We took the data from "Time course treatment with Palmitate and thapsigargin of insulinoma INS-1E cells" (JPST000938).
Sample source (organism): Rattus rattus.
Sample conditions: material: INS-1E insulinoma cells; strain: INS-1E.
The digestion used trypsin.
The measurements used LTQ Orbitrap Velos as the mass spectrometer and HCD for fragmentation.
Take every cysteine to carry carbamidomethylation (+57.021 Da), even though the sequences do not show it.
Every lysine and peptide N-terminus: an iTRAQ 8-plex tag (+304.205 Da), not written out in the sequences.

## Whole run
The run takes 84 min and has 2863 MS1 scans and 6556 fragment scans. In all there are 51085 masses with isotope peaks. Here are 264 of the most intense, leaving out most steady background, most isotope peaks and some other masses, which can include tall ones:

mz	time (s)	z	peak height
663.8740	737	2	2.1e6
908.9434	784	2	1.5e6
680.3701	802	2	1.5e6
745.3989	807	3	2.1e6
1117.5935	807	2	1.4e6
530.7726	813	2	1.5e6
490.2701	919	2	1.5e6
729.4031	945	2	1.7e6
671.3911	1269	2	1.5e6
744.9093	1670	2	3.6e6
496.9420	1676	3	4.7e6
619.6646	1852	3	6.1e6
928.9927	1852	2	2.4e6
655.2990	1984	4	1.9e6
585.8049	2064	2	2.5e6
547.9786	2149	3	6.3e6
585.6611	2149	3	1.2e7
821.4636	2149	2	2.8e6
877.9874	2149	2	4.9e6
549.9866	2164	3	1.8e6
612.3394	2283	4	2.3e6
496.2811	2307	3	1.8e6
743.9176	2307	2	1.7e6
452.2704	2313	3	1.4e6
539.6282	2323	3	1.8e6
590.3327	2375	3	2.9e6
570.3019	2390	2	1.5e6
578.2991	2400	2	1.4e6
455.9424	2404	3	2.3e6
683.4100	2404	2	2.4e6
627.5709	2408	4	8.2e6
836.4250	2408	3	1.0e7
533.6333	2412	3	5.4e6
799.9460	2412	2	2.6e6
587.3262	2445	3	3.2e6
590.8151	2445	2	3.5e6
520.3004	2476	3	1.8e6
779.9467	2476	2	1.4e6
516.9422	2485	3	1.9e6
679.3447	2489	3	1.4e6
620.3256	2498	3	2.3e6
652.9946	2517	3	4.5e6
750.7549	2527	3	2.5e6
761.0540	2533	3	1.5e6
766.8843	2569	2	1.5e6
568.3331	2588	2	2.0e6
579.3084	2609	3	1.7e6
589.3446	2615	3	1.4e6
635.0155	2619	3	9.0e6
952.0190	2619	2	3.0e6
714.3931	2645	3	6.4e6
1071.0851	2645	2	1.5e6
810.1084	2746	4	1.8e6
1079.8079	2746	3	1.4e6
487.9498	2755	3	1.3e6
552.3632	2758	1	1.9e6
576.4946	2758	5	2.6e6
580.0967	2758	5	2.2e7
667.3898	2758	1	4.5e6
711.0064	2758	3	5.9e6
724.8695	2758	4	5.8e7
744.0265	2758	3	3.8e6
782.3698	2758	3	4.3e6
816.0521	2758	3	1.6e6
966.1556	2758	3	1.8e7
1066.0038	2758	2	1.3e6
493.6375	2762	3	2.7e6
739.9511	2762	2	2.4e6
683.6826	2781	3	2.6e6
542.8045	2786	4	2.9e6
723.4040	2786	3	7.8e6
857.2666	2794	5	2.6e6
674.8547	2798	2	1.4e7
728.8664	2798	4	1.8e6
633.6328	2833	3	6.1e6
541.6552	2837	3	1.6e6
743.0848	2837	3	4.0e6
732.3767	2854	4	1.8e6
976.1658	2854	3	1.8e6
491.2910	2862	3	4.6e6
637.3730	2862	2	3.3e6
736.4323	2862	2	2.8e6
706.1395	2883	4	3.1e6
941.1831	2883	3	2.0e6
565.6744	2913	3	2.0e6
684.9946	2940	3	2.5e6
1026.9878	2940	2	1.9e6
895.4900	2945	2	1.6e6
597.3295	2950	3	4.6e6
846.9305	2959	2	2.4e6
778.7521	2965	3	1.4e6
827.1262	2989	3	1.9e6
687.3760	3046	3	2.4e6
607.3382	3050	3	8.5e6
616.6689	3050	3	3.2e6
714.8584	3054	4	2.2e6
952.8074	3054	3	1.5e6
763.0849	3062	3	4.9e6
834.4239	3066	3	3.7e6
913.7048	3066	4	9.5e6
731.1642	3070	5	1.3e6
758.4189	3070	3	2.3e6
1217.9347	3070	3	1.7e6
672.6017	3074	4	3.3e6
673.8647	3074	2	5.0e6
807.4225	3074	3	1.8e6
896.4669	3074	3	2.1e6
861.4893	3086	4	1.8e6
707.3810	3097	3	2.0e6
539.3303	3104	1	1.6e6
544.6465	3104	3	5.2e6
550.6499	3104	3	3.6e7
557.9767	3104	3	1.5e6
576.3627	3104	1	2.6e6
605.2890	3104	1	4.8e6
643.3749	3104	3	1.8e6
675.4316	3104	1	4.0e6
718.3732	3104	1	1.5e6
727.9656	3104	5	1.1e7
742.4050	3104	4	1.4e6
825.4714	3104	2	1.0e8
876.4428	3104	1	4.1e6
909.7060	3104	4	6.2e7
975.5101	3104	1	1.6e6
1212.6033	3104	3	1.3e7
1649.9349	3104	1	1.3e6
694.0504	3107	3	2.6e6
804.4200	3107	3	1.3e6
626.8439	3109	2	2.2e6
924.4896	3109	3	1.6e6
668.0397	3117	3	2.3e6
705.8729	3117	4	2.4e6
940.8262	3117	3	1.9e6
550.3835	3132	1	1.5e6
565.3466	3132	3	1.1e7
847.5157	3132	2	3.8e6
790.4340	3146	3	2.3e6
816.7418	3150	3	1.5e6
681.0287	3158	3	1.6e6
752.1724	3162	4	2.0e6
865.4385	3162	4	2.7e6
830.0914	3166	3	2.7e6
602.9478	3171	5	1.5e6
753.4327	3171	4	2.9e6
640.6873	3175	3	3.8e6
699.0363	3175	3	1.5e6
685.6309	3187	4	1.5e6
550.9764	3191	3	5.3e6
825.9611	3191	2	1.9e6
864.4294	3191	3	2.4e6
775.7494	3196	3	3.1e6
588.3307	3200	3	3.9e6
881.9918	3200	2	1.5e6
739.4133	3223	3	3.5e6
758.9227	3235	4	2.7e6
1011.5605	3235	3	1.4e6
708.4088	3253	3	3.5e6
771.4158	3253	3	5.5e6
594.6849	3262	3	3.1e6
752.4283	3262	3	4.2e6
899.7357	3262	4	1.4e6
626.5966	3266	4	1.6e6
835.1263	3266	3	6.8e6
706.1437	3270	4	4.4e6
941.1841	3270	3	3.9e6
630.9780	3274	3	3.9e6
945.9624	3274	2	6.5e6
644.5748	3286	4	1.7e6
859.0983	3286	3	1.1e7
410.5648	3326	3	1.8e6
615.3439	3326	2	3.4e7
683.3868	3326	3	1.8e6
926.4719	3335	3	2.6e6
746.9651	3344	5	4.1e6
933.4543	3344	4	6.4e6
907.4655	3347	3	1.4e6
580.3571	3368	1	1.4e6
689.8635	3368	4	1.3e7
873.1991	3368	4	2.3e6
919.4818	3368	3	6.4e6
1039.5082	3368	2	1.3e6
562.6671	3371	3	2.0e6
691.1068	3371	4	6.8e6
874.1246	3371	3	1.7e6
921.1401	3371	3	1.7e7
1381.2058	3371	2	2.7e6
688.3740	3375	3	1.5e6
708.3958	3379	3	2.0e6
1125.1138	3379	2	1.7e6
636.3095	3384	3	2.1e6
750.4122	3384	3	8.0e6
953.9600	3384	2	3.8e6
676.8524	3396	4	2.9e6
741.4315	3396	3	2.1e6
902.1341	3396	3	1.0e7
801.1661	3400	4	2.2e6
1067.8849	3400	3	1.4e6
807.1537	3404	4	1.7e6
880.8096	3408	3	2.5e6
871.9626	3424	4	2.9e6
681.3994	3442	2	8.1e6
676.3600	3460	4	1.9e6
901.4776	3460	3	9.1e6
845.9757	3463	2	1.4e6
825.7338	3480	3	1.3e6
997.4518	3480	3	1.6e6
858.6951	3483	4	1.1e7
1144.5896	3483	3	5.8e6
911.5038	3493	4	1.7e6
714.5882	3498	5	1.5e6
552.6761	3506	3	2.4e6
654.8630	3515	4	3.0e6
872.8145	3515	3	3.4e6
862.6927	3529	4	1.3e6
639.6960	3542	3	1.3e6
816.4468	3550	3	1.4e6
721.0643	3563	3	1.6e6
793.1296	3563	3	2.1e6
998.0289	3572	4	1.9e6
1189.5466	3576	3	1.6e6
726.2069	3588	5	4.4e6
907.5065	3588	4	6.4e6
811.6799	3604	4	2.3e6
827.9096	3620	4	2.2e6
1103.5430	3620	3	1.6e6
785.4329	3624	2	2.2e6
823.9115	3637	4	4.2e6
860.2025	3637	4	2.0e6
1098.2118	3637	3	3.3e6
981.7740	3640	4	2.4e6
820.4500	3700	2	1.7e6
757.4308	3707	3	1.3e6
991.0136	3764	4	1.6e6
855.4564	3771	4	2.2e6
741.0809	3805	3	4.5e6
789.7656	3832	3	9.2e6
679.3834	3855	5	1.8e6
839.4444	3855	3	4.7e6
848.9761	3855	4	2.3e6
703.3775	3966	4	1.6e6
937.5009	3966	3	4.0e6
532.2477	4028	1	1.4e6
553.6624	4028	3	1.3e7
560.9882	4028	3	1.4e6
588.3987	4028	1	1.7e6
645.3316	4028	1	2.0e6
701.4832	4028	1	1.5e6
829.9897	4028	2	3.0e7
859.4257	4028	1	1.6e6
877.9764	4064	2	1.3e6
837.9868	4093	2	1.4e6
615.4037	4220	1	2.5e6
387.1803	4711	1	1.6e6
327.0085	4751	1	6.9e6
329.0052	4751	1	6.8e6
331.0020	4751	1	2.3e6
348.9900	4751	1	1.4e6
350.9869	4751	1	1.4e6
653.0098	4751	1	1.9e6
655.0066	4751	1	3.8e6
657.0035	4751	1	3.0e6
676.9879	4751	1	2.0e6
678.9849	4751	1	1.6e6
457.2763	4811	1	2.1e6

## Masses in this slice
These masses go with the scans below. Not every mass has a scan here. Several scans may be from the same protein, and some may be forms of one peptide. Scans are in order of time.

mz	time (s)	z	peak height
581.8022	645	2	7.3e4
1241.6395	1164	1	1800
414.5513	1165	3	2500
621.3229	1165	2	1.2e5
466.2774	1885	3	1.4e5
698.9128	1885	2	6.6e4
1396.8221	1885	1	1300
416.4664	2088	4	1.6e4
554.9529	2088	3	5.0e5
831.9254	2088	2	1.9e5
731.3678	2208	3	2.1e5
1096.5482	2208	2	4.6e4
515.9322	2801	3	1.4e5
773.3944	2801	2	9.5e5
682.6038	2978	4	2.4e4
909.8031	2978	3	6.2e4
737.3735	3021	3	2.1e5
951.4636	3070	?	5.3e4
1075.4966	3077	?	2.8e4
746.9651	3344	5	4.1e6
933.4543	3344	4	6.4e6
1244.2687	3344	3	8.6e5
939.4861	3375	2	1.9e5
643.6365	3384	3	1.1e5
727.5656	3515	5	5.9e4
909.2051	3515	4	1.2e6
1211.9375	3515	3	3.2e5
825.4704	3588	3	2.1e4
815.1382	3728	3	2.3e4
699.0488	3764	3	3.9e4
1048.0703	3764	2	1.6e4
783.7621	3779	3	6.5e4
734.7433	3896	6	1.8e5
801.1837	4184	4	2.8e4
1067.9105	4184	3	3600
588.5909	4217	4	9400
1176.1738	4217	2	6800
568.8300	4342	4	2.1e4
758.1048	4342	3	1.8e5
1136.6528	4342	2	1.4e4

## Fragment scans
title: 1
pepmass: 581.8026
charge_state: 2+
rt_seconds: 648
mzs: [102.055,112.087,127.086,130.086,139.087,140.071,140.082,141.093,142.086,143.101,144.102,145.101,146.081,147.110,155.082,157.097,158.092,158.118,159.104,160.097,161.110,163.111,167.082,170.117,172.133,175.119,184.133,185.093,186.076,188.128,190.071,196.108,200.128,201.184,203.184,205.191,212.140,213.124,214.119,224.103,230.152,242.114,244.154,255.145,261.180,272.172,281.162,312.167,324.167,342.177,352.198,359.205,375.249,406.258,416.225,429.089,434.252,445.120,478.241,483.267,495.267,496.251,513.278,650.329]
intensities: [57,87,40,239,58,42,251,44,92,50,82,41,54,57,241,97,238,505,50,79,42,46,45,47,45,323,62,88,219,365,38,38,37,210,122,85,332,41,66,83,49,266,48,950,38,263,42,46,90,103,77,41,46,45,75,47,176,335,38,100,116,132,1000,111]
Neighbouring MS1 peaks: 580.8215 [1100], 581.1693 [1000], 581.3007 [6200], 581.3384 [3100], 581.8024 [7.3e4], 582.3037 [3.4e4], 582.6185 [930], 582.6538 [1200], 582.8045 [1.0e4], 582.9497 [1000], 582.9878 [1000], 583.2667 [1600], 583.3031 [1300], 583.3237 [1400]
Peaks accounted for: [(513.278, "y5"), (255.145, "y2-NH3"), (175.119, "y1"), (242.114, "internal-PGS"), (272.172, "y2"), (158.092, "y1-NH3"), (434.252, "b1"), (496.251, "y5-NH3"), (495.267, "y5-H2O"), (650.329, "b3"), (342.177, "y3-NH3"), (112.087, "immonium R-NH3"), (224.103, "internal-PGS-H2O"), (416.225, "y4"), (102.055, "immonium E"), (406.258, "a1"), (359.205, "y3")]
Putative peptide: ETDPGSPR [0.99]
From: Vigilin (Hdlbp, Q9Z1A6, Rattus norvegicus)

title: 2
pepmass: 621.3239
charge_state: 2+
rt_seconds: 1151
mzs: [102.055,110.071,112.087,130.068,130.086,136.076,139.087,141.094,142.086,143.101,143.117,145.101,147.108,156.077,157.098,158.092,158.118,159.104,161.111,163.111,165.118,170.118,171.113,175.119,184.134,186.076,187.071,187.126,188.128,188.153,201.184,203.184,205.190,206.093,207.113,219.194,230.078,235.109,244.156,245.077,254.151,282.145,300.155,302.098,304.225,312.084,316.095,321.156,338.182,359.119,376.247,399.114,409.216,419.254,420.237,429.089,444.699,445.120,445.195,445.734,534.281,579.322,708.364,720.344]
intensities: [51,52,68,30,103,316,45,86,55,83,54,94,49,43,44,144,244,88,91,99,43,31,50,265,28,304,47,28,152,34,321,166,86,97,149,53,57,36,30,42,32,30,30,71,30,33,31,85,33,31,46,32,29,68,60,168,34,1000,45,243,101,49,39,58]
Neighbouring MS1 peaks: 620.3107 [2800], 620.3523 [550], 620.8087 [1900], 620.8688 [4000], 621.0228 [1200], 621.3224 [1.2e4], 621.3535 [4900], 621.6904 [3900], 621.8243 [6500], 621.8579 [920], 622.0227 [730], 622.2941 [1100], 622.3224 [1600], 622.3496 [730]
Peaks accounted for: [(136.076, "immonium Y"), (175.119, "y1"), (158.092, "y1-NH3"), (534.281, "b2"), (321.156, "y2-NH3"), (419.254, "b1"), (112.087, "immonium R-NH3"), (720.344, "b4"), (102.055, "immonium E"), (579.322, "y5"), (708.364, "y6"), (338.182, "y2"), (409.216, "y3")]
Putative peptide: NDEGIAYR [0.99]
From: Peroxiredoxin-2 (Prdx2, P35704, Rattus norvegicus)

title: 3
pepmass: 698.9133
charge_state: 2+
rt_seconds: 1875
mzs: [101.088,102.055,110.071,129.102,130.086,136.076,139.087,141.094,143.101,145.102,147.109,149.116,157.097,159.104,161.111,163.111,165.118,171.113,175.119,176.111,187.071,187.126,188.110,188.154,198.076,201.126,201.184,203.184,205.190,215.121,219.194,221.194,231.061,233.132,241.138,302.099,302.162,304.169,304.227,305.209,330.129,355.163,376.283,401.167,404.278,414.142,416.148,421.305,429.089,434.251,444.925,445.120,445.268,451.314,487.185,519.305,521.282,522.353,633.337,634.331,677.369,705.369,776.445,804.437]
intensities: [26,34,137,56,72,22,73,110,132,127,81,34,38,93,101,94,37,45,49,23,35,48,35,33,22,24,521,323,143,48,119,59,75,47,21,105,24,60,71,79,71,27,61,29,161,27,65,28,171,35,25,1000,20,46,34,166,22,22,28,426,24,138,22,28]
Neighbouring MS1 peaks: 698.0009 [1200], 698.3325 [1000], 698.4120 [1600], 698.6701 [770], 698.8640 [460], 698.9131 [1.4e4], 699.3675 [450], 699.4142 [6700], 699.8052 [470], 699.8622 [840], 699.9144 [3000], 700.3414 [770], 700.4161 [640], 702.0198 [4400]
Peaks accounted for: [(634.331, "b3"), (519.305, "b2"), (404.278, "b1"), (705.369, "b4"), (305.209, "intact tag"), (376.283, "a1"), (451.314, "y1"), (804.437, "b5"), (677.369, "a4"), (522.353, "y2"), (776.445, "a5")]
Putative peptide: VDDAVAAK [0.99]
From: Uncharacterized protein RGD1561492_predicted (Tmem141, A6JT91, Rattus norvegicus)

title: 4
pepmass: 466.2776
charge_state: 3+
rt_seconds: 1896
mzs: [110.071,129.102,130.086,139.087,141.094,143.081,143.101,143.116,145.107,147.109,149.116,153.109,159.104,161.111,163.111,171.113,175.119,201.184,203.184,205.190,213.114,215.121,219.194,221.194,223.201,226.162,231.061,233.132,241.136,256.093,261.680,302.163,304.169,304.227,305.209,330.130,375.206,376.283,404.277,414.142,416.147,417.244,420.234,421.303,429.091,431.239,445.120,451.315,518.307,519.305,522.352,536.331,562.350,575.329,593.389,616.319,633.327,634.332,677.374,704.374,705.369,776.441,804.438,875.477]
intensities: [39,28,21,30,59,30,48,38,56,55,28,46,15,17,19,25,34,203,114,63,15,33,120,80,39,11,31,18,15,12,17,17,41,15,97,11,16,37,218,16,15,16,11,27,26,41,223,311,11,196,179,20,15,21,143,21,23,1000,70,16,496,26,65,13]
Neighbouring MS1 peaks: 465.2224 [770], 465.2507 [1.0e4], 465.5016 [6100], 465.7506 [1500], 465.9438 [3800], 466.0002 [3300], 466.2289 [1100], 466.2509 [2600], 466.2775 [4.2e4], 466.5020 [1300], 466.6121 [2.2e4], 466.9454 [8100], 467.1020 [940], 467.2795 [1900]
Same neutral mass as scan 3, in a different charge state and at about the same time. Shared peaks include that scan's b1, b2, b3, b4, b5, y1 and y2.
Peaks accounted for: [(634.332, "b3"), (705.369, "b4"), (451.315, "y1"), (404.277, "b1"), (519.305, "b2"), (522.352, "y2"), (593.389, "y3"), (305.209, "intact tag"), (677.374, "a4"), (804.438, "b5"), (143.116, "internal-AV-CO"), (376.283, "a1"), (231.061, "internal-DD"), (143.081, "internal-AA"), (776.441, "a5"), (171.113, "internal-AV"), (616.319, "b3-H2O"), (261.680, "y2^2"), (875.477, "b6"), (226.162, "y1^2")]
Putative peptide: VDDAVAAK [0.99]
From: Uncharacterized protein RGD1561492_predicted (Tmem141, A6JT91, Rattus norvegicus)

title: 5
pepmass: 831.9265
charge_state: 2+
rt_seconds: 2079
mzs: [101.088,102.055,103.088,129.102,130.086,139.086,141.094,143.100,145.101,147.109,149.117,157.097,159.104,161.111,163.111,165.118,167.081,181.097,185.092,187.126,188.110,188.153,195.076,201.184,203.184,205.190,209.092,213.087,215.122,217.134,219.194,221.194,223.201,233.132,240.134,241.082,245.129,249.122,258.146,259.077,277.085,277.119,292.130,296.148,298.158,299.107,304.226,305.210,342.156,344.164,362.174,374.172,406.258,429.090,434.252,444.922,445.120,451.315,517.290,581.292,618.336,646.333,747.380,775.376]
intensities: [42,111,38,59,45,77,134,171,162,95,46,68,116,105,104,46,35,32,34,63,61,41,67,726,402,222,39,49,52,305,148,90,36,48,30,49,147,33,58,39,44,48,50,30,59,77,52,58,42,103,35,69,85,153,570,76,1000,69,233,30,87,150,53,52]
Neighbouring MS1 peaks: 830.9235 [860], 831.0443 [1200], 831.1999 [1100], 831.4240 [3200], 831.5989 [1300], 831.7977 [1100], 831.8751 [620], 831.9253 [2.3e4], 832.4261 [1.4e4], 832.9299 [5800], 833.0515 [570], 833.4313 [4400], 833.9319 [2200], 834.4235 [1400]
Peaks accounted for: [(434.252, "b1"), (517.290, "b2-CH4SO"), (646.333, "b3-CH4SO"), (102.055, "immonium E"), (406.258, "a1"), (451.315, "y1"), (305.210, "intact tag"), (775.376, "b4-CH4SO"), (581.292, "b2")]
Putative peptide: EM(ox)EEPFEK [0.90]
From: Adenylosuccinate lyase (Adsl, A6HSY1, Rattus norvegicus)

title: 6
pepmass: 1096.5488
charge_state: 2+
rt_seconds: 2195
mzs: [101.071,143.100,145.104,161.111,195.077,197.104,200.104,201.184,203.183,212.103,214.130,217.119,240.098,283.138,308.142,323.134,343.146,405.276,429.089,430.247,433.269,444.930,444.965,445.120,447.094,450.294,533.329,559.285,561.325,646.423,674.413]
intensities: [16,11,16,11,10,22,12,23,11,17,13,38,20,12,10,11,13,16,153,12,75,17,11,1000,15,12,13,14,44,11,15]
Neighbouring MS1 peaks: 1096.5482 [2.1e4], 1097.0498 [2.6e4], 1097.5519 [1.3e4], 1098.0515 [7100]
Peaks accounted for: [(433.269, "b1"), (561.325, "b2"), (217.119, "y2"), (101.071, "immonium Q"), (405.276, "a1"), (674.413, "b3"), (559.285, "y5"), (533.329, "a2"), (430.247, "y4"), (646.423, "a3")]
Putative peptide: QQLIAQM(ox)QQEDEGRPT [0.90]
From: DnaJ homolog subfamily C member 17 (Dnajc17, D3ZSC8, Rattus norvegicus)

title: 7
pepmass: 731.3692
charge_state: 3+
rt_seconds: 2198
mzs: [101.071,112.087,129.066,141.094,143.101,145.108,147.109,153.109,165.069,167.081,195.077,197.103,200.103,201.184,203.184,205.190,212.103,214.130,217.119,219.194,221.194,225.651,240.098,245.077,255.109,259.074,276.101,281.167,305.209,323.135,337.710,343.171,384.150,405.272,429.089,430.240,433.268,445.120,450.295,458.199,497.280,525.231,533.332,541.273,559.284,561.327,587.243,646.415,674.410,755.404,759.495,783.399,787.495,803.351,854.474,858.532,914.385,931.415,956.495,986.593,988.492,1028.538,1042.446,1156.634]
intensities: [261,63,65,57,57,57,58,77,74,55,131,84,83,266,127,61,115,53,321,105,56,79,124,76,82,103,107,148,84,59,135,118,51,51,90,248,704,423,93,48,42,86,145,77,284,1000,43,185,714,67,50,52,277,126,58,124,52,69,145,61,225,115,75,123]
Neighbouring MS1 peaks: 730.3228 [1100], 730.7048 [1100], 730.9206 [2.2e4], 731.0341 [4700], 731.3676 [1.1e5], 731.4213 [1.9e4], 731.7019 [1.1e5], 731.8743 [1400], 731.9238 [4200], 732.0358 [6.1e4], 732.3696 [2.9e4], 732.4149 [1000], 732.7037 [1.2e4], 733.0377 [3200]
The same neutral mass as scan 6, in a different charge state and at about the same time. Shared peaks include that scan's b1, b2, b3, y2, y4 and y5.
Peaks accounted for: [(561.327, "b2"), (674.410, "b3"), (433.268, "b1"), (217.119, "y2"), (559.284, "y5"), (787.495, "b4"), (101.071, "immonium Q"), (430.240, "y4"), (988.492, "b14^2"), (646.415, "a3"), (533.332, "a2"), (803.351, "y7"), (858.532, "b5"), (343.171, "internal-EGR"), (276.101, "internal-QM(ox)"), (305.209, "intact tag"), (200.103, "internal-AQ"), (541.273, "y5-H2O"), (245.077, "internal-ED"), (1042.446, "y9-NH3"), (931.415, "y8"), (112.087, "immonium R-NH3"), (986.593, "b6"), (214.130, "internal-GR"), (914.385, "y8-NH3"), (405.272, "a1"), (759.495, "a4"), (458.199, "internal-DEGR")]
Putative peptide: QQLIAQM(ox)QQEDEGRPT [0.99]
From: DnaJ homolog subfamily C member 17 (Dnajc17, D3ZSC8, Rattus norvegicus)

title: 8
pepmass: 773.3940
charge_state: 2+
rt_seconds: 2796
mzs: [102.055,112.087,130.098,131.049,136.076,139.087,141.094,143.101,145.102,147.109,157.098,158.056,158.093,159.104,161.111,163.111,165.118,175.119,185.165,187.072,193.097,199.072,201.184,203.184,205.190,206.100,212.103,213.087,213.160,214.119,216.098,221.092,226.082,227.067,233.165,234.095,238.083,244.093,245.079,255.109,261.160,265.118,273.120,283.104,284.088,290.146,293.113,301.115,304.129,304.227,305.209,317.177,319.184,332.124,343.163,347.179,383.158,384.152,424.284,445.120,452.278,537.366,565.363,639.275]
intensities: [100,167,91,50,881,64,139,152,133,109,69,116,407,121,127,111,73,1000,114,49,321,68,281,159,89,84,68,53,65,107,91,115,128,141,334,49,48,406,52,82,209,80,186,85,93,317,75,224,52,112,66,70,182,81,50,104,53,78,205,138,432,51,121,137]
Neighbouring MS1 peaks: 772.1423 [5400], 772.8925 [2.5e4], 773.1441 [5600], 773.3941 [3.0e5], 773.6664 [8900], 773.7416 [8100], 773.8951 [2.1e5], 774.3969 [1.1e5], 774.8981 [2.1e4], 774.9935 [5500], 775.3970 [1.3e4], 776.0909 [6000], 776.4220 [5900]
Peaks accounted for: [(175.119, "y1"), (136.076, "immonium Y"), (452.278, "b1"), (158.093, "y1-NH3"), (290.146, "y2"), (301.115, "internal-NEG"), (424.284, "a1"), (273.120, "y2-NH3"), (112.087, "immonium R-NH3"), (639.275, "y5"), (565.363, "b2"), (102.055, "immonium E"), (283.104, "internal-NEG-H2O"), (305.209, "intact tag"), (537.366, "a2"), (343.163, "internal-VNE")]
Putative peptide: FLVNEGYEDR [0.99]
From: N-acetyltaurine hydrolase (Pter, Q63530, Rattus norvegicus)

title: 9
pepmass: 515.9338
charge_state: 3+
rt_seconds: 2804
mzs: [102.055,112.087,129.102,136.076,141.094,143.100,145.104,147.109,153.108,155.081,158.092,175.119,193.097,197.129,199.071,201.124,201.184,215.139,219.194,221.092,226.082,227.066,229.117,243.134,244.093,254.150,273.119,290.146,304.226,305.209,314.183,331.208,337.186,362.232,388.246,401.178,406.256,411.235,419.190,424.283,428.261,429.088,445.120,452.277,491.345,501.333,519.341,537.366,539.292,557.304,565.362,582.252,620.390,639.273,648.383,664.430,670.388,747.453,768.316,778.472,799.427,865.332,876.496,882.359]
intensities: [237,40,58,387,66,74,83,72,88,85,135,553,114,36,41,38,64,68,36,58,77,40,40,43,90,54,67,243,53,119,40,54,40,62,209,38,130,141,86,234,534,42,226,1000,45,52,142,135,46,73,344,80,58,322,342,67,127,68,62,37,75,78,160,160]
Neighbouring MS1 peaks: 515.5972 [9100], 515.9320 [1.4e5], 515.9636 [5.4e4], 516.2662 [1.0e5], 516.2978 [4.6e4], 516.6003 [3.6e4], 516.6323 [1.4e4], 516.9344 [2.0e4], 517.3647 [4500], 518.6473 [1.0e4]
The same neutral mass as scan 8, at another charge and at about the same time. Shared peaks include scan 8's b1, b2, y1, y2 and y5.
Peaks accounted for: [(452.277, "b1"), (175.119, "y1"), (136.076, "immonium Y"), (565.362, "b2"), (639.273, "y5"), (290.146, "y2"), (102.055, "immonium E"), (424.283, "a1"), (882.359, "y7"), (158.092, "y1-NH3"), (537.366, "a2"), (305.209, "intact tag"), (193.097, "internal-GY-CO"), (244.093, "internal-NE"), (419.190, "y3"), (582.252, "y4"), (865.332, "y7-NH3"), (226.082, "internal-NE-H2O"), (273.119, "y2-NH3"), (664.430, "b3"), (768.316, "y6"), (221.092, "internal-GY"), (112.087, "immonium R-NH3"), (401.178, "y3-H2O"), (778.472, "b4")]
Putative peptide: FLVNEGYEDR [0.99]
From: N-acetyltaurine hydrolase (Pter, Q63530, Rattus norvegicus)

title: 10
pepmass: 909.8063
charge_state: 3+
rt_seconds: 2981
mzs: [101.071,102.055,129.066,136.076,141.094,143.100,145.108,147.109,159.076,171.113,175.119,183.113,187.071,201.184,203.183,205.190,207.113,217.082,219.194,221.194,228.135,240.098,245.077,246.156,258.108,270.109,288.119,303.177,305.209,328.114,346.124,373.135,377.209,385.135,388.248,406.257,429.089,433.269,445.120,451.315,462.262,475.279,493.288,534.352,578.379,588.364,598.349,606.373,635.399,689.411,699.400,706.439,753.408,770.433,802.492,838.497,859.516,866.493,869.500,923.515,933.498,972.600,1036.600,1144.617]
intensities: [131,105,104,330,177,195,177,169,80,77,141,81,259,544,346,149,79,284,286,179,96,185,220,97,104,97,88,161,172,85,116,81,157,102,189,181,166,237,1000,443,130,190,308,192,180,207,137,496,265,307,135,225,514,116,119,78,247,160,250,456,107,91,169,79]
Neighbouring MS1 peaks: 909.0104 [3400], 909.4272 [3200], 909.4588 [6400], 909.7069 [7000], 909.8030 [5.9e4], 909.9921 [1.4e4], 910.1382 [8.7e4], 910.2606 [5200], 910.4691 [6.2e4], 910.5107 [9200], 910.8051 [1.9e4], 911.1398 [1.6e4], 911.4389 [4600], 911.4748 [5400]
Peaks accounted for: [(753.408, "b4"), (606.373, "b3"), (923.515, "b6"), (451.315, "y1"), (136.076, "immonium Y"), (493.288, "b2"), (689.411, "b4-CH4SO"), (635.399, "y3-CH4SO"), (869.500, "y5-CH4SO"), (859.516, "b6-CH4SO"), (706.439, "y4-CH4SO"), (588.364, "b3-H2O"), (534.352, "y2-CH4SO"), (475.279, "b2-H2O"), (406.257, "b1"), (578.379, "a3"), (305.209, "intact tag"), (1036.600, "b7"), (866.493, "b5"), (377.209, "y4-NH3^2"), (598.349, "y2"), (699.400, "y3"), (101.071, "immonium Q"), (802.492, "b5-CH4SO"), (770.433, "y4"), (346.124, "internal-ETD"), (933.498, "y5"), (102.055, "immonium E"), (270.109, "internal-GET-H2O"), (228.135, "internal-GLG"), (972.600, "b7-CH4SO"), (288.119, "internal-GET"), (328.114, "internal-ETD-H2O"), (373.135, "internal-DEQ"), (838.497, "a5")]
Putative peptide: TSIM(ox)LGLGETDEQVYATM(ox)K [0.99]
From: Lipoyl synthase, mitochondrial (Lias, Q5XIH4, Rattus norvegicus)

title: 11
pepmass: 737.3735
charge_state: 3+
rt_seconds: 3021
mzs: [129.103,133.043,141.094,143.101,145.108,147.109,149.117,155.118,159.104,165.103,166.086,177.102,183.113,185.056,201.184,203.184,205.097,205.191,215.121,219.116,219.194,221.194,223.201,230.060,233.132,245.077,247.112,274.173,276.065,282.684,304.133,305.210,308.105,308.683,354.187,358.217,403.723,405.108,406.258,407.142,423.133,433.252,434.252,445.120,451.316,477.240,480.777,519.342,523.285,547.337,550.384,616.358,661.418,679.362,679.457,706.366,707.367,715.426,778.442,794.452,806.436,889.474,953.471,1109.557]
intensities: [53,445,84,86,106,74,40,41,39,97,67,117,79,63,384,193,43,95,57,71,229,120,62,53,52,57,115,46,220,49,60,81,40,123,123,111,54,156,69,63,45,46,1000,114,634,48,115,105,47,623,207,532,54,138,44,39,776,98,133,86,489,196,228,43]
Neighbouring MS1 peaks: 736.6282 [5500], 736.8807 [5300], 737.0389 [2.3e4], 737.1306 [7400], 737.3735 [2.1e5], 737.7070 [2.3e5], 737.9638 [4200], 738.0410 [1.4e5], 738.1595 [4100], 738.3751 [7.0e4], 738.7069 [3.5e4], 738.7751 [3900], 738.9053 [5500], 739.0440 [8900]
Peaks accounted for: [(434.252, "b1"), (707.367, "b3"), (451.316, "y1"), (547.337, "b2"), (806.436, "b4"), (133.043, "immonium C(cam)"), (953.471, "b5"), (276.065, "internal-CD"), (550.384, "y2"), (889.474, "b5-CH4SO"), (405.108, "internal-CDE"), (778.442, "a4"), (177.102, "internal-GF-CO"), (247.112, "internal-VM(ox)"), (519.342, "a2"), (794.452, "y4"), (305.210, "intact tag"), (219.116, "internal-VM(ox)-CO"), (406.258, "a1"), (407.142, "internal-CVM(ox)"), (304.133, "internal-M(ox)VG"), (245.077, "internal-DE"), (661.418, "y3-H2O"), (423.133, "internal-FCD"), (205.097, "internal-GF"), (1109.557, "b7"), (308.105, "internal-FC")]
Putative peptide: EICVM(ox)VGFCDEVK [0.99]
From: Prosaposin (Psap, P10960, Rattus norvegicus)

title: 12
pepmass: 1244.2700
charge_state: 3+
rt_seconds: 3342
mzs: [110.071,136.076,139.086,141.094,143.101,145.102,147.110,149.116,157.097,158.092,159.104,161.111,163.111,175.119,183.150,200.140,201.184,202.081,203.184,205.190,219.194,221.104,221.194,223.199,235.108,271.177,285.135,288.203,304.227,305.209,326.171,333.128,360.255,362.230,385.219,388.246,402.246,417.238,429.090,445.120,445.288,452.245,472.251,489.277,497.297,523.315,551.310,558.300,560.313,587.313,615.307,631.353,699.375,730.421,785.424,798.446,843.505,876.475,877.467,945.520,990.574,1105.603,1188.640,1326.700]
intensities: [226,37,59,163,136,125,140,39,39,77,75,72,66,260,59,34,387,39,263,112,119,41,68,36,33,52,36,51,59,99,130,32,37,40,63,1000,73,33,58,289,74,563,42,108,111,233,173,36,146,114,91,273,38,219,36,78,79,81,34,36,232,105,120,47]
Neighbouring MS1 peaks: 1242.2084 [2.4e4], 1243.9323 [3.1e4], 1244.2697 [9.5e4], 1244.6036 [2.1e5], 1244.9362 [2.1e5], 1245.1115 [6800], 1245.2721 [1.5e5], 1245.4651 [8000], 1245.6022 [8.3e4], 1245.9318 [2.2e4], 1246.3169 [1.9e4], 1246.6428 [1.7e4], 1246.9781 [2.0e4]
Peaks accounted for: [(452.245, "b1"), (631.353, "y6"), (175.119, "y1"), (990.574, "y9"), (110.071, "immonium H"), (730.421, "y7"), (551.310, "b2-CH4SO"), (560.313, "y5"), (326.171, "internal-PID"), (1188.640, "y11-CH4SO"), (587.313, "a2"), (489.277, "y4"), (1105.603, "y10"), (305.209, "intact tag"), (615.307, "b2"), (876.475, "b5-CH4SO"), (843.505, "y8"), (158.092, "y1-NH3"), (402.246, "y3"), (385.219, "y3-NH3"), (271.177, "y2-NH3"), (288.203, "y2"), (472.251, "y4-NH3"), (136.076, "immonium Y"), (877.467, "b5-CH4SO M+1")]
Putative peptide: M(ox)YPIDFEKDDDSNFHM(ox)DFIVAASNLR [0.90]
From: Ubiquitin-like modifier-activating enzyme 1 (Uba1, Q5U300, Rattus norvegicus)

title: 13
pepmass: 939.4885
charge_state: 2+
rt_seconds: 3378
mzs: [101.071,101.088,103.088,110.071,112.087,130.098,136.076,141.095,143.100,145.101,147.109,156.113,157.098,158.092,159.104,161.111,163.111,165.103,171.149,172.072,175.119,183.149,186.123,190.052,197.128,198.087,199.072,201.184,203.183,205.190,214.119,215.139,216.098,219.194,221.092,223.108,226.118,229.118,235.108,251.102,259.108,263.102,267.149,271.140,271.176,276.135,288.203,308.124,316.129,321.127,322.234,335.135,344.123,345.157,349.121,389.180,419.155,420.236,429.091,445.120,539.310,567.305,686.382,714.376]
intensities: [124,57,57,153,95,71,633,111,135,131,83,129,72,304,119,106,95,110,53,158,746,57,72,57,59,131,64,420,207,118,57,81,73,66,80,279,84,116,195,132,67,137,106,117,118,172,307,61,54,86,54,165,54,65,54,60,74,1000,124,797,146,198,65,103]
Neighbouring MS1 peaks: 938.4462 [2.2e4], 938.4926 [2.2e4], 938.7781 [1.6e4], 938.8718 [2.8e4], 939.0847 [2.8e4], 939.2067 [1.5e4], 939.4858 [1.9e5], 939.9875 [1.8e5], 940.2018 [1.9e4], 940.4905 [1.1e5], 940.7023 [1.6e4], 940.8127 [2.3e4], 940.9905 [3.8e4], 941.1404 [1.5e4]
Peaks accounted for: no assignments
Putative peptide: unidentified

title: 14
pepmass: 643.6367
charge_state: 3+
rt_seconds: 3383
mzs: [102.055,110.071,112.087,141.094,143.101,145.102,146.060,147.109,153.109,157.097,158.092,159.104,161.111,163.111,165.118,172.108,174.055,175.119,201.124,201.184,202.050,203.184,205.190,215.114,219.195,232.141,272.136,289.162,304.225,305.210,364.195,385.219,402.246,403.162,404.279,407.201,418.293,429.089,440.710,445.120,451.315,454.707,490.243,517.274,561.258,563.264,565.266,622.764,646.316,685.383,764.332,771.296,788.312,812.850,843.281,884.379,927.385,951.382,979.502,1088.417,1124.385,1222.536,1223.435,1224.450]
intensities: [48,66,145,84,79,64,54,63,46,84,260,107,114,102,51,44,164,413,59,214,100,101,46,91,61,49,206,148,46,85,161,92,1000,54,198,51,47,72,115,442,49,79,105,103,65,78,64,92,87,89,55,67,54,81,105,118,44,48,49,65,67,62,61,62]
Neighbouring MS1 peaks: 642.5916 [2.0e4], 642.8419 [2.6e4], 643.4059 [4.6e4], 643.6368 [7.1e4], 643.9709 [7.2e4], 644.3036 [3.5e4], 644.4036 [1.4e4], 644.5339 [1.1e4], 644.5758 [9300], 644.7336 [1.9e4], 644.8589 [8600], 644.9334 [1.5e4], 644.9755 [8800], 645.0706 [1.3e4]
Peaks accounted for: no assignments
Putative peptide: no reliable match

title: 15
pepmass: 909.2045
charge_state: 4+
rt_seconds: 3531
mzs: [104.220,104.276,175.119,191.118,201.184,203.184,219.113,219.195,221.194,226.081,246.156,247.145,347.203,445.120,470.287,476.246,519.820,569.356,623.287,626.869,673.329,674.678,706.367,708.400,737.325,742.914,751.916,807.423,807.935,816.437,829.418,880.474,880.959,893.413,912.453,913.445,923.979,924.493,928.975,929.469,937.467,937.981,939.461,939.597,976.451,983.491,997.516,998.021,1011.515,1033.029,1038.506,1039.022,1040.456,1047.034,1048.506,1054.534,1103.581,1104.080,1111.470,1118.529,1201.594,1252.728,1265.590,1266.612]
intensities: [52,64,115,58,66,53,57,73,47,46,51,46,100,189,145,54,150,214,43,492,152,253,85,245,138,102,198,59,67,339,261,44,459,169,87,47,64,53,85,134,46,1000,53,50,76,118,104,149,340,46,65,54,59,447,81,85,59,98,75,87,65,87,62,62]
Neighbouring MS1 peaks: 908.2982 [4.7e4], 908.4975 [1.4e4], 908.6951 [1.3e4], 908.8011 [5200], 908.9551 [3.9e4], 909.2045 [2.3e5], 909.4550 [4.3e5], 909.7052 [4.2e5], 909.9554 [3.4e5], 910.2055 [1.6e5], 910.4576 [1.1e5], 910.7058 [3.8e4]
Peaks accounted for: [(937.981, "b11^2"), (626.869, "b6^2"), (880.959, "b10^2"), (1047.034, "b13^2"), (1011.515, "b12^2"), (816.437, "b9^2"), (829.418, "y8-CH4SO"), (708.400, "b7^2"), (569.356, "b5^2"), (751.916, "b8^2"), (893.413, "y8"), (673.329, "y6-CH4SO"), (519.820, "b4^2"), (470.287, "b3^2"), (737.325, "y6"), (929.469, "b11-NH3^2"), (175.119, "y1"), (742.914, "b8-H2O^2"), (347.203, "y3"), (1104.080, "b14^2 M+1"), (1118.529, "y11-CH4SO"), (1252.728, "b6"), (928.975, "b11-H2O^2"), (976.451, "y9-CH4SO"), (1111.470, "y10"), (807.935, "b9-NH3^2"), (1038.506, "b13-NH3^2"), (1266.612, "y12-CH4SO M+1"), (1265.590, "y12-CH4SO"), (1040.456, "y9"), (1103.581, "b14^2"), (807.423, "b9-H2O^2"), (191.118, "internal-FA-CO"), (219.113, "internal-FA"), (1039.022, "b13-NH3^2 M+1"), (476.246, "y4"), (246.156, "y2"), (247.145, "internal-VF"), (623.287, "y5")]
Putative peptide: SKDVVDYSEENFAIVFAAM(ox)GVNM(ox)ETAR [0.99]
From: V-type proton ATPase subunit B, brain isoform (Atp6v1b2, P62815, Rattus norvegicus)

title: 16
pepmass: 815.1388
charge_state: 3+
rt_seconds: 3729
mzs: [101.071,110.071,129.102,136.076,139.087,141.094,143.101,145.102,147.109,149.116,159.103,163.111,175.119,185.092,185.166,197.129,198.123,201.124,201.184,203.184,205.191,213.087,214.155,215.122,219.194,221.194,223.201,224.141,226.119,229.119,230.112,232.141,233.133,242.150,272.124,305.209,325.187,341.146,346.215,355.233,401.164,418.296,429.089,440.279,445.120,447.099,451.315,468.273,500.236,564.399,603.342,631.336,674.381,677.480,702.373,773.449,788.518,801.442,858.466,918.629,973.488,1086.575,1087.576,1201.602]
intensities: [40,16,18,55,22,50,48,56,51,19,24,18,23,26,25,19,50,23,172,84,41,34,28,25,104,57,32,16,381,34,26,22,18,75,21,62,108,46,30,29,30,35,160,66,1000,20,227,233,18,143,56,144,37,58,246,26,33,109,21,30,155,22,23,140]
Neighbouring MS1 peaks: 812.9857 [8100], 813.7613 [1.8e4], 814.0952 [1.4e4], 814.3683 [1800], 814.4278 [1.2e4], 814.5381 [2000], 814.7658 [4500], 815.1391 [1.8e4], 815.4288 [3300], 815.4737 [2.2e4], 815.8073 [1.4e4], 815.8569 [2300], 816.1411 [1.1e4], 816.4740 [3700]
Peaks accounted for: [(702.373, "b3"), (468.273, "b1"), (451.315, "y1"), (973.488, "b6"), (631.336, "b2"), (564.399, "y2"), (1201.602, "b8"), (801.442, "b4"), (325.187, "internal-PQV"), (440.279, "a1"), (305.209, "intact tag"), (677.480, "y3"), (603.342, "a2"), (136.076, "immonium Y"), (341.146, "internal-DPQ"), (101.071, "immonium Q"), (674.381, "a3"), (788.518, "y4-NH3"), (401.164, "internal-GDID"), (918.629, "y5"), (355.233, "internal-IQL"), (773.449, "a4"), (1087.576, "b7 M+1"), (1086.575, "b7"), (272.124, "internal-VGD"), (858.466, "b5")]
Putative peptide: YYAVGDIDPQVIQLLK [0.99]
From: PAX-interacting protein 1 (Paxip1, A0ABK0M0L4, Rattus norvegicus)

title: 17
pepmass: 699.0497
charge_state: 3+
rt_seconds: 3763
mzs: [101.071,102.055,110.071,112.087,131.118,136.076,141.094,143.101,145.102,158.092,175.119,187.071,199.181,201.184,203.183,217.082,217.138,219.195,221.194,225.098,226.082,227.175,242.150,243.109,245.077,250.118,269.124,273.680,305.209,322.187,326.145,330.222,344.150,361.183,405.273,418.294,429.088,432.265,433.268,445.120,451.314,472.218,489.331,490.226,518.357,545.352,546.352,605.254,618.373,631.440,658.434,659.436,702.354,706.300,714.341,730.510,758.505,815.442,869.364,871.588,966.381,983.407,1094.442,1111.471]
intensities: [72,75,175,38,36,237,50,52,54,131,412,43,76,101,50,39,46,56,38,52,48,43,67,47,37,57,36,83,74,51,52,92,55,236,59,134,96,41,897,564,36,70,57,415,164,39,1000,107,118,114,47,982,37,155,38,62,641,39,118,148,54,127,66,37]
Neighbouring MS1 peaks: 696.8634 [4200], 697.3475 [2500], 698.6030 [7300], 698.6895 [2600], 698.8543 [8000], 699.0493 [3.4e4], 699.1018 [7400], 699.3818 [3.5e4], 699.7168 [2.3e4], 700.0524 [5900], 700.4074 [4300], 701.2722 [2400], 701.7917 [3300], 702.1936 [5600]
Peaks accounted for: [(546.352, "b2"), (659.436, "b3"), (433.268, "b1"), (758.505, "b4"), (490.226, "y4"), (175.119, "y1"), (136.076, "immonium Y"), (361.183, "y3"), (518.357, "a2"), (706.300, "y6"), (871.588, "b5"), (158.092, "y1-NH3"), (983.407, "y8"), (869.364, "y7"), (631.440, "a3"), (605.254, "y5"), (199.181, "internal-LL-CO"), (102.055, "immonium E"), (305.209, "intact tag"), (101.071, "immonium Q"), (472.218, "y4-H2O"), (242.150, "internal-LQ"), (1094.442, "y9-NH3"), (730.510, "a4"), (405.273, "a1"), (344.150, "y3-NH3"), (966.381, "y8-NH3"), (243.109, "internal-QN"), (227.175, "internal-LL"), (187.071, "internal-EG"), (217.082, "internal-TD"), (112.087, "immonium R-NH3"), (1111.471, "y9"), (245.077, "internal-DE")]
Putative peptide: QLLVLLQNYTDEGER [0.99]
From: Ribonuclease P/MRP protein subunit POP5 (Pop5, A6J1W1, Rattus norvegicus)

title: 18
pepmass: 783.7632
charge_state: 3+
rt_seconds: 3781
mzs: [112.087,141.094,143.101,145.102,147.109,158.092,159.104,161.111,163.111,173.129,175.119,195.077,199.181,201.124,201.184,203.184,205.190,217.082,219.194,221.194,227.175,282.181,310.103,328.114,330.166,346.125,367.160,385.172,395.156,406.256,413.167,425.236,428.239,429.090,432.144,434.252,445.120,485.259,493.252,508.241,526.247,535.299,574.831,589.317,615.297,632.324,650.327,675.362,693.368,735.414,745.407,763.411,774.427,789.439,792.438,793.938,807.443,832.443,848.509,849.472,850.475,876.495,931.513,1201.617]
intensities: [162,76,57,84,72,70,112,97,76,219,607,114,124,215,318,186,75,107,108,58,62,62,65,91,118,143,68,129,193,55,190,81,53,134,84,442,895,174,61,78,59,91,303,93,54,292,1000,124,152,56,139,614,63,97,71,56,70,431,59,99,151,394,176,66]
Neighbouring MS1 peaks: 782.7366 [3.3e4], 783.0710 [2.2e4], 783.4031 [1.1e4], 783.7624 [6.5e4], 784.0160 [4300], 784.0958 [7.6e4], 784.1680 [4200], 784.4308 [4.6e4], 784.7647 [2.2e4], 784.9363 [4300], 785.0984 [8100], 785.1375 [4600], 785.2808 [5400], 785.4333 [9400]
Peaks accounted for: no assignments
Putative peptide: no peptide assigned

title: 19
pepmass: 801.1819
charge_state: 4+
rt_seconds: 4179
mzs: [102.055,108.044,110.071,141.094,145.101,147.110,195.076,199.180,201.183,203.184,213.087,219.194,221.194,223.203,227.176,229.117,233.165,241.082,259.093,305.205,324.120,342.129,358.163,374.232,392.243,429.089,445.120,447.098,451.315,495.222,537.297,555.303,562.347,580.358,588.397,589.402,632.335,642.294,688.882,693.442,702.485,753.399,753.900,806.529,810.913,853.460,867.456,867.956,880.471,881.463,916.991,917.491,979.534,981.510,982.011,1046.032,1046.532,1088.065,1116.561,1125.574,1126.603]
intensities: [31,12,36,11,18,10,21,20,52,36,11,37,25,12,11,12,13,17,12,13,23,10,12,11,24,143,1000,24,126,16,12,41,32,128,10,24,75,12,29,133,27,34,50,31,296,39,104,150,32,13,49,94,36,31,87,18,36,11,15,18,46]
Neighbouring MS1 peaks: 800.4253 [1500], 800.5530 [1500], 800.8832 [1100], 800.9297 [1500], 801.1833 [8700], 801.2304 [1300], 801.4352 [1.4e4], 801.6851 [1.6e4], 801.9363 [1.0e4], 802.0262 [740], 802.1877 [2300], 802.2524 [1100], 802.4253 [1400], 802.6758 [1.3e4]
Peaks accounted for: [(810.913, "b11^2"), (867.956, "b12^2 M+1"), (693.442, "y3"), (580.358, "y2"), (451.315, "y1"), (867.456, "b12^2"), (917.491, "b13^2 M+1"), (632.335, "b8^2"), (753.900, "b10^2 M+1"), (916.991, "b13^2"), (1126.603, "b7"), (555.303, "b2"), (1046.532, "b15^2 M+1"), (979.534, "b6"), (110.071, "immonium H"), (753.399, "b10^2"), (562.347, "y2-H2O"), (880.471, "b5"), (102.055, "immonium E"), (806.529, "y4"), (981.510, "b14^2"), (688.882, "b9^2"), (392.243, "b1"), (1046.032, "b15^2"), (495.222, "internal-HLED"), (881.463, "b5 M+1"), (358.163, "internal-LED"), (537.297, "b2-H2O")]
Putative peptide: SYPVEVFHLEDIVEETGFILEK [0.99]
From: ATP-dependent RNA helicase DHX29 (Dhx29, D3ZHW0, Rattus norvegicus)

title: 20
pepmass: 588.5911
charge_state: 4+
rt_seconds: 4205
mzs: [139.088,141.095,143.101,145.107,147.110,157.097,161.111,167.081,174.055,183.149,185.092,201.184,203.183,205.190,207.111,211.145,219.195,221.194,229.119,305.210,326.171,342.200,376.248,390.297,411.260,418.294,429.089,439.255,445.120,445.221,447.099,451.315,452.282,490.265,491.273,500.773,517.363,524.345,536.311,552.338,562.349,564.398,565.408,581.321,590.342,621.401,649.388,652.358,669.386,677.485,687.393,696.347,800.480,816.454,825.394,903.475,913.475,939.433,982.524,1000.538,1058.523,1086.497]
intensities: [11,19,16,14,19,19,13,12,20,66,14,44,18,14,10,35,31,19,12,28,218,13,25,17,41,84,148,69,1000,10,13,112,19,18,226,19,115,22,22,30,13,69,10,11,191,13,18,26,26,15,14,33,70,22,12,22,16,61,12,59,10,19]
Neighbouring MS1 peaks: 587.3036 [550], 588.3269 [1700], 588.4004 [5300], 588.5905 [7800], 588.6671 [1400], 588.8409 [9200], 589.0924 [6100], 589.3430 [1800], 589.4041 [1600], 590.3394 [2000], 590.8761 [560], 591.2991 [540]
Peaks accounted for: [(491.273, "b2"), (326.171, "internal-PLD"), (590.342, "b3"), (451.315, "y1"), (800.480, "b5"), (439.255, "internal-LPLD"), (1000.538, "y5"), (411.260, "internal-LLPS"), (552.338, "internal-PLDLL"), (305.210, "intact tag"), (652.358, "y2-NH3"), (669.386, "y2"), (376.248, "b1"), (816.454, "y3"), (903.475, "y4"), (536.311, "internal-PLPLD"), (500.773, "y5^2"), (649.388, "internal-PLPLDL"), (687.393, "b4"), (562.349, "a3"), (342.200, "internal-LDL"), (982.524, "y5-H2O")]
Putative peptide: ADVPLPLDLLPSFW(diox)K [0.90]
From: HECT domain E3 ubiquitin protein ligase 4 (Hectd4, A0A8I5ZZM0, Rattus norvegicus)

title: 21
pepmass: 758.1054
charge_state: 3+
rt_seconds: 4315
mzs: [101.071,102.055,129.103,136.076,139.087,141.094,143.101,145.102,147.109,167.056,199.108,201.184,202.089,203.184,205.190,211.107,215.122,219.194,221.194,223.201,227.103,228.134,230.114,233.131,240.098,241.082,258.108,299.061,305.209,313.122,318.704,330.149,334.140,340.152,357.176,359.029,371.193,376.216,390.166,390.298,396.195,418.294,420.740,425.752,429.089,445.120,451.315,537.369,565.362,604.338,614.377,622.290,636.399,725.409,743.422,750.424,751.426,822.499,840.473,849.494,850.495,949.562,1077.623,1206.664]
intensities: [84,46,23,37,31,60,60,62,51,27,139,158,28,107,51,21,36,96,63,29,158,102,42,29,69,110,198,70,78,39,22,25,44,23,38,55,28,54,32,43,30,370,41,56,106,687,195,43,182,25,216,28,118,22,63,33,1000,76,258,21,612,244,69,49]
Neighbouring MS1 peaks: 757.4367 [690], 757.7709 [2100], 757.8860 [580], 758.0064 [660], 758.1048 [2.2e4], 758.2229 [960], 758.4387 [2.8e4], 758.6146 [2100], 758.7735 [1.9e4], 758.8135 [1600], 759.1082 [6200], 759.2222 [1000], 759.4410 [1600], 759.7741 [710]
Peaks accounted for: [(751.426, "b4"), (850.495, "b5"), (418.294, "b1"), (840.473, "y4"), (949.562, "b6"), (614.377, "y2"), (258.108, "internal-QE"), (451.315, "y1"), (565.362, "b2"), (227.103, "internal-PE"), (199.108, "internal-PE-CO"), (636.399, "b3"), (228.134, "internal-VQ"), (101.071, "immonium Q"), (305.209, "intact tag"), (822.499, "a5"), (240.098, "internal-QE-H2O"), (1077.623, "b7"), (743.422, "y3"), (1206.664, "b8"), (102.055, "immonium E"), (334.140, "internal-FAD"), (390.298, "a1"), (537.369, "a2"), (230.114, "internal-QE-CO"), (420.740, "y4^2"), (357.176, "internal-VQE"), (136.076, "immonium Y"), (390.166, "internal-PEY"), (371.193, "internal-QEL"), (725.409, "y3-H2O")]
Putative peptide: LFADVVQELLPEYK [0.99]
From: DNA replication licensing factor MCM7 (Mcm7, A6KSS8, Rattus norvegicus)

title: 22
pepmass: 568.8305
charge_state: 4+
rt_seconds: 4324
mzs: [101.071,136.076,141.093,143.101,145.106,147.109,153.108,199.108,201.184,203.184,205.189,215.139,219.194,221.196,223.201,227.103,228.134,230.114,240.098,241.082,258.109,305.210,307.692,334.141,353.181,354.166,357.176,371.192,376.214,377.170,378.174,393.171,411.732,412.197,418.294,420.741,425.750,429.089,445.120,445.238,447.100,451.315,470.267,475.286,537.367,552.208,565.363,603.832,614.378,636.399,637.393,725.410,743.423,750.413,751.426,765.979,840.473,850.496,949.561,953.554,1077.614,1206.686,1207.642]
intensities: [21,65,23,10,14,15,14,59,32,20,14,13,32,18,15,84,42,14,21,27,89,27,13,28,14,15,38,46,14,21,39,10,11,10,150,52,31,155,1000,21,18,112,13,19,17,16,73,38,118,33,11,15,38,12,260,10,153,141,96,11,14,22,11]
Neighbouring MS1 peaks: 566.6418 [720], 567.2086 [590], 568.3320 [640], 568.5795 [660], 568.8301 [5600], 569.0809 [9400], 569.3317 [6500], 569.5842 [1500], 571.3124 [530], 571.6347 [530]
Same neutral mass as scan 21, at another charge and at about the same time. Shared peaks include that scan's b5, b6, b7, y1, y2, y3, y4 and y4^2.
Peaks accounted for: [(751.426, "b4"), (840.473, "y4"), (418.294, "b1"), (850.496, "b5"), (614.378, "y2"), (451.315, "y1"), (949.561, "b6"), (565.363, "b2"), (136.076, "immonium Y"), (420.741, "y4^2"), (371.192, "internal-QEL"), (743.423, "y3"), (357.176, "internal-VQE"), (636.399, "b3"), (334.141, "internal-FAD"), (305.210, "intact tag"), (101.071, "immonium Q"), (537.367, "a2"), (725.410, "y3-H2O"), (353.181, "internal-QEL-H2O"), (1077.614, "b7"), (307.692, "y2^2"), (411.732, "y4-H2O^2"), (637.393, "b3 M+1"), (953.554, "y5")]
Putative peptide: LFADVVQELLPEYK [0.99]
From: DNA replication licensing factor MCM7 (Mcm7, A6KSS8, Rattus norvegicus)

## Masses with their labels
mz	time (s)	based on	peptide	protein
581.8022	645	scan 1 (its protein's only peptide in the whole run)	ETDPGSPR	Hdlbp (rests on one peptide)
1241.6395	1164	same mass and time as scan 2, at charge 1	NDEGIAYR	Prdx2
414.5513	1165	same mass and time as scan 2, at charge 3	NDEGIAYR	Prdx2
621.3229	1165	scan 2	NDEGIAYR	Prdx2
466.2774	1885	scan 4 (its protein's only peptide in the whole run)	VDDAVAAK	Tmem141 (rests on one peptide)
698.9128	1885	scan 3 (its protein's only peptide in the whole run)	VDDAVAAK	Tmem141 (rests on one peptide)
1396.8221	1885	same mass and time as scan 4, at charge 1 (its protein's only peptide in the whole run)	VDDAVAAK	Tmem141 (rests on one peptide)
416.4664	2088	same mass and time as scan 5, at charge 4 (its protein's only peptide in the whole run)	EM(ox)EEPFEK	Adsl (rests on one peptide)
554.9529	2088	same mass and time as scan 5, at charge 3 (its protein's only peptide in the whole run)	EM(ox)EEPFEK	Adsl (rests on one peptide)
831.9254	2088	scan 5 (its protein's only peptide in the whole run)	EM(ox)EEPFEK	Adsl (rests on one peptide)
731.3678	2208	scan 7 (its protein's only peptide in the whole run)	QQLIAQM(ox)QQEDEGRPT	Dnajc17 (rests on one peptide)
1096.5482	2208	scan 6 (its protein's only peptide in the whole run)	QQLIAQM(ox)QQEDEGRPT	Dnajc17 (rests on one peptide)
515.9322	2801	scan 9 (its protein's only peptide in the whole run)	FLVNEGYEDR	Pter (rests on one peptide)
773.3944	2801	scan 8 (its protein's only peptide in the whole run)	FLVNEGYEDR	Pter (rests on one peptide)
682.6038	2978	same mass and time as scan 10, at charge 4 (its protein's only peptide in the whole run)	TSIM(ox)LGLGETDEQVYATM(ox)K	Lias (rests on one peptide)
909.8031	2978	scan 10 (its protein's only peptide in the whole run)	TSIM(ox)LGLGETDEQVYATM(ox)K	Lias (rests on one peptide)
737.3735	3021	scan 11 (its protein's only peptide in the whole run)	EICVM(ox)VGFCDEVK	Psap (rests on one peptide)
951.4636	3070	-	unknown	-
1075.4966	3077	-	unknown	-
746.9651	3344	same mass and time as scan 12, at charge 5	M(ox)YPIDFEKDDDSNFHM(ox)DFIVAASNLR	Uba1
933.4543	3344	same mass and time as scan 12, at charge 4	M(ox)YPIDFEKDDDSNFHM(ox)DFIVAASNLR	Uba1
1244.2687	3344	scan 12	M(ox)YPIDFEKDDDSNFHM(ox)DFIVAASNLR	Uba1
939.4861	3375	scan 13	unknown	-
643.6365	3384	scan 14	unknown	-
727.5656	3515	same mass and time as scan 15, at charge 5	SKDVVDYSEENFAIVFAAM(ox)GVNM(ox)ETAR	Atp6v1b2
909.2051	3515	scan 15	SKDVVDYSEENFAIVFAAM(ox)GVNM(ox)ETAR	Atp6v1b2
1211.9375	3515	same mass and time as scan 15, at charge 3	SKDVVDYSEENFAIVFAAM(ox)GVNM(ox)ETAR	Atp6v1b2
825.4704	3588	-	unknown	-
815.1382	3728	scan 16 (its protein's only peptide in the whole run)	YYAVGDIDPQVIQLLK	Paxip1 (rests on one peptide)
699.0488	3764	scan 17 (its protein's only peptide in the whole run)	QLLVLLQNYTDEGER	Pop5 (rests on one peptide)
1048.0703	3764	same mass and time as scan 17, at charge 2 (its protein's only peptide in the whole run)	QLLVLLQNYTDEGER	Pop5 (rests on one peptide)
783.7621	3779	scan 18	unknown	-
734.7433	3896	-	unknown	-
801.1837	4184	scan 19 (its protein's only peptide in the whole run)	SYPVEVFHLEDIVEETGFILEK	Dhx29 (rests on one peptide)
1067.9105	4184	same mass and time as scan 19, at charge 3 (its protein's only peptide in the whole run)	SYPVEVFHLEDIVEETGFILEK	Dhx29 (rests on one peptide)
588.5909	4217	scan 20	ADVPLPLDLLPSFW(diox)K	Hectd4
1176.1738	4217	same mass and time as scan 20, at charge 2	ADVPLPLDLLPSFW(diox)K	Hectd4
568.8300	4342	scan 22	LFADVVQELLPEYK	Mcm7
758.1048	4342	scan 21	LFADVVQELLPEYK	Mcm7
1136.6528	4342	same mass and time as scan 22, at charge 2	LFADVVQELLPEYK	Mcm7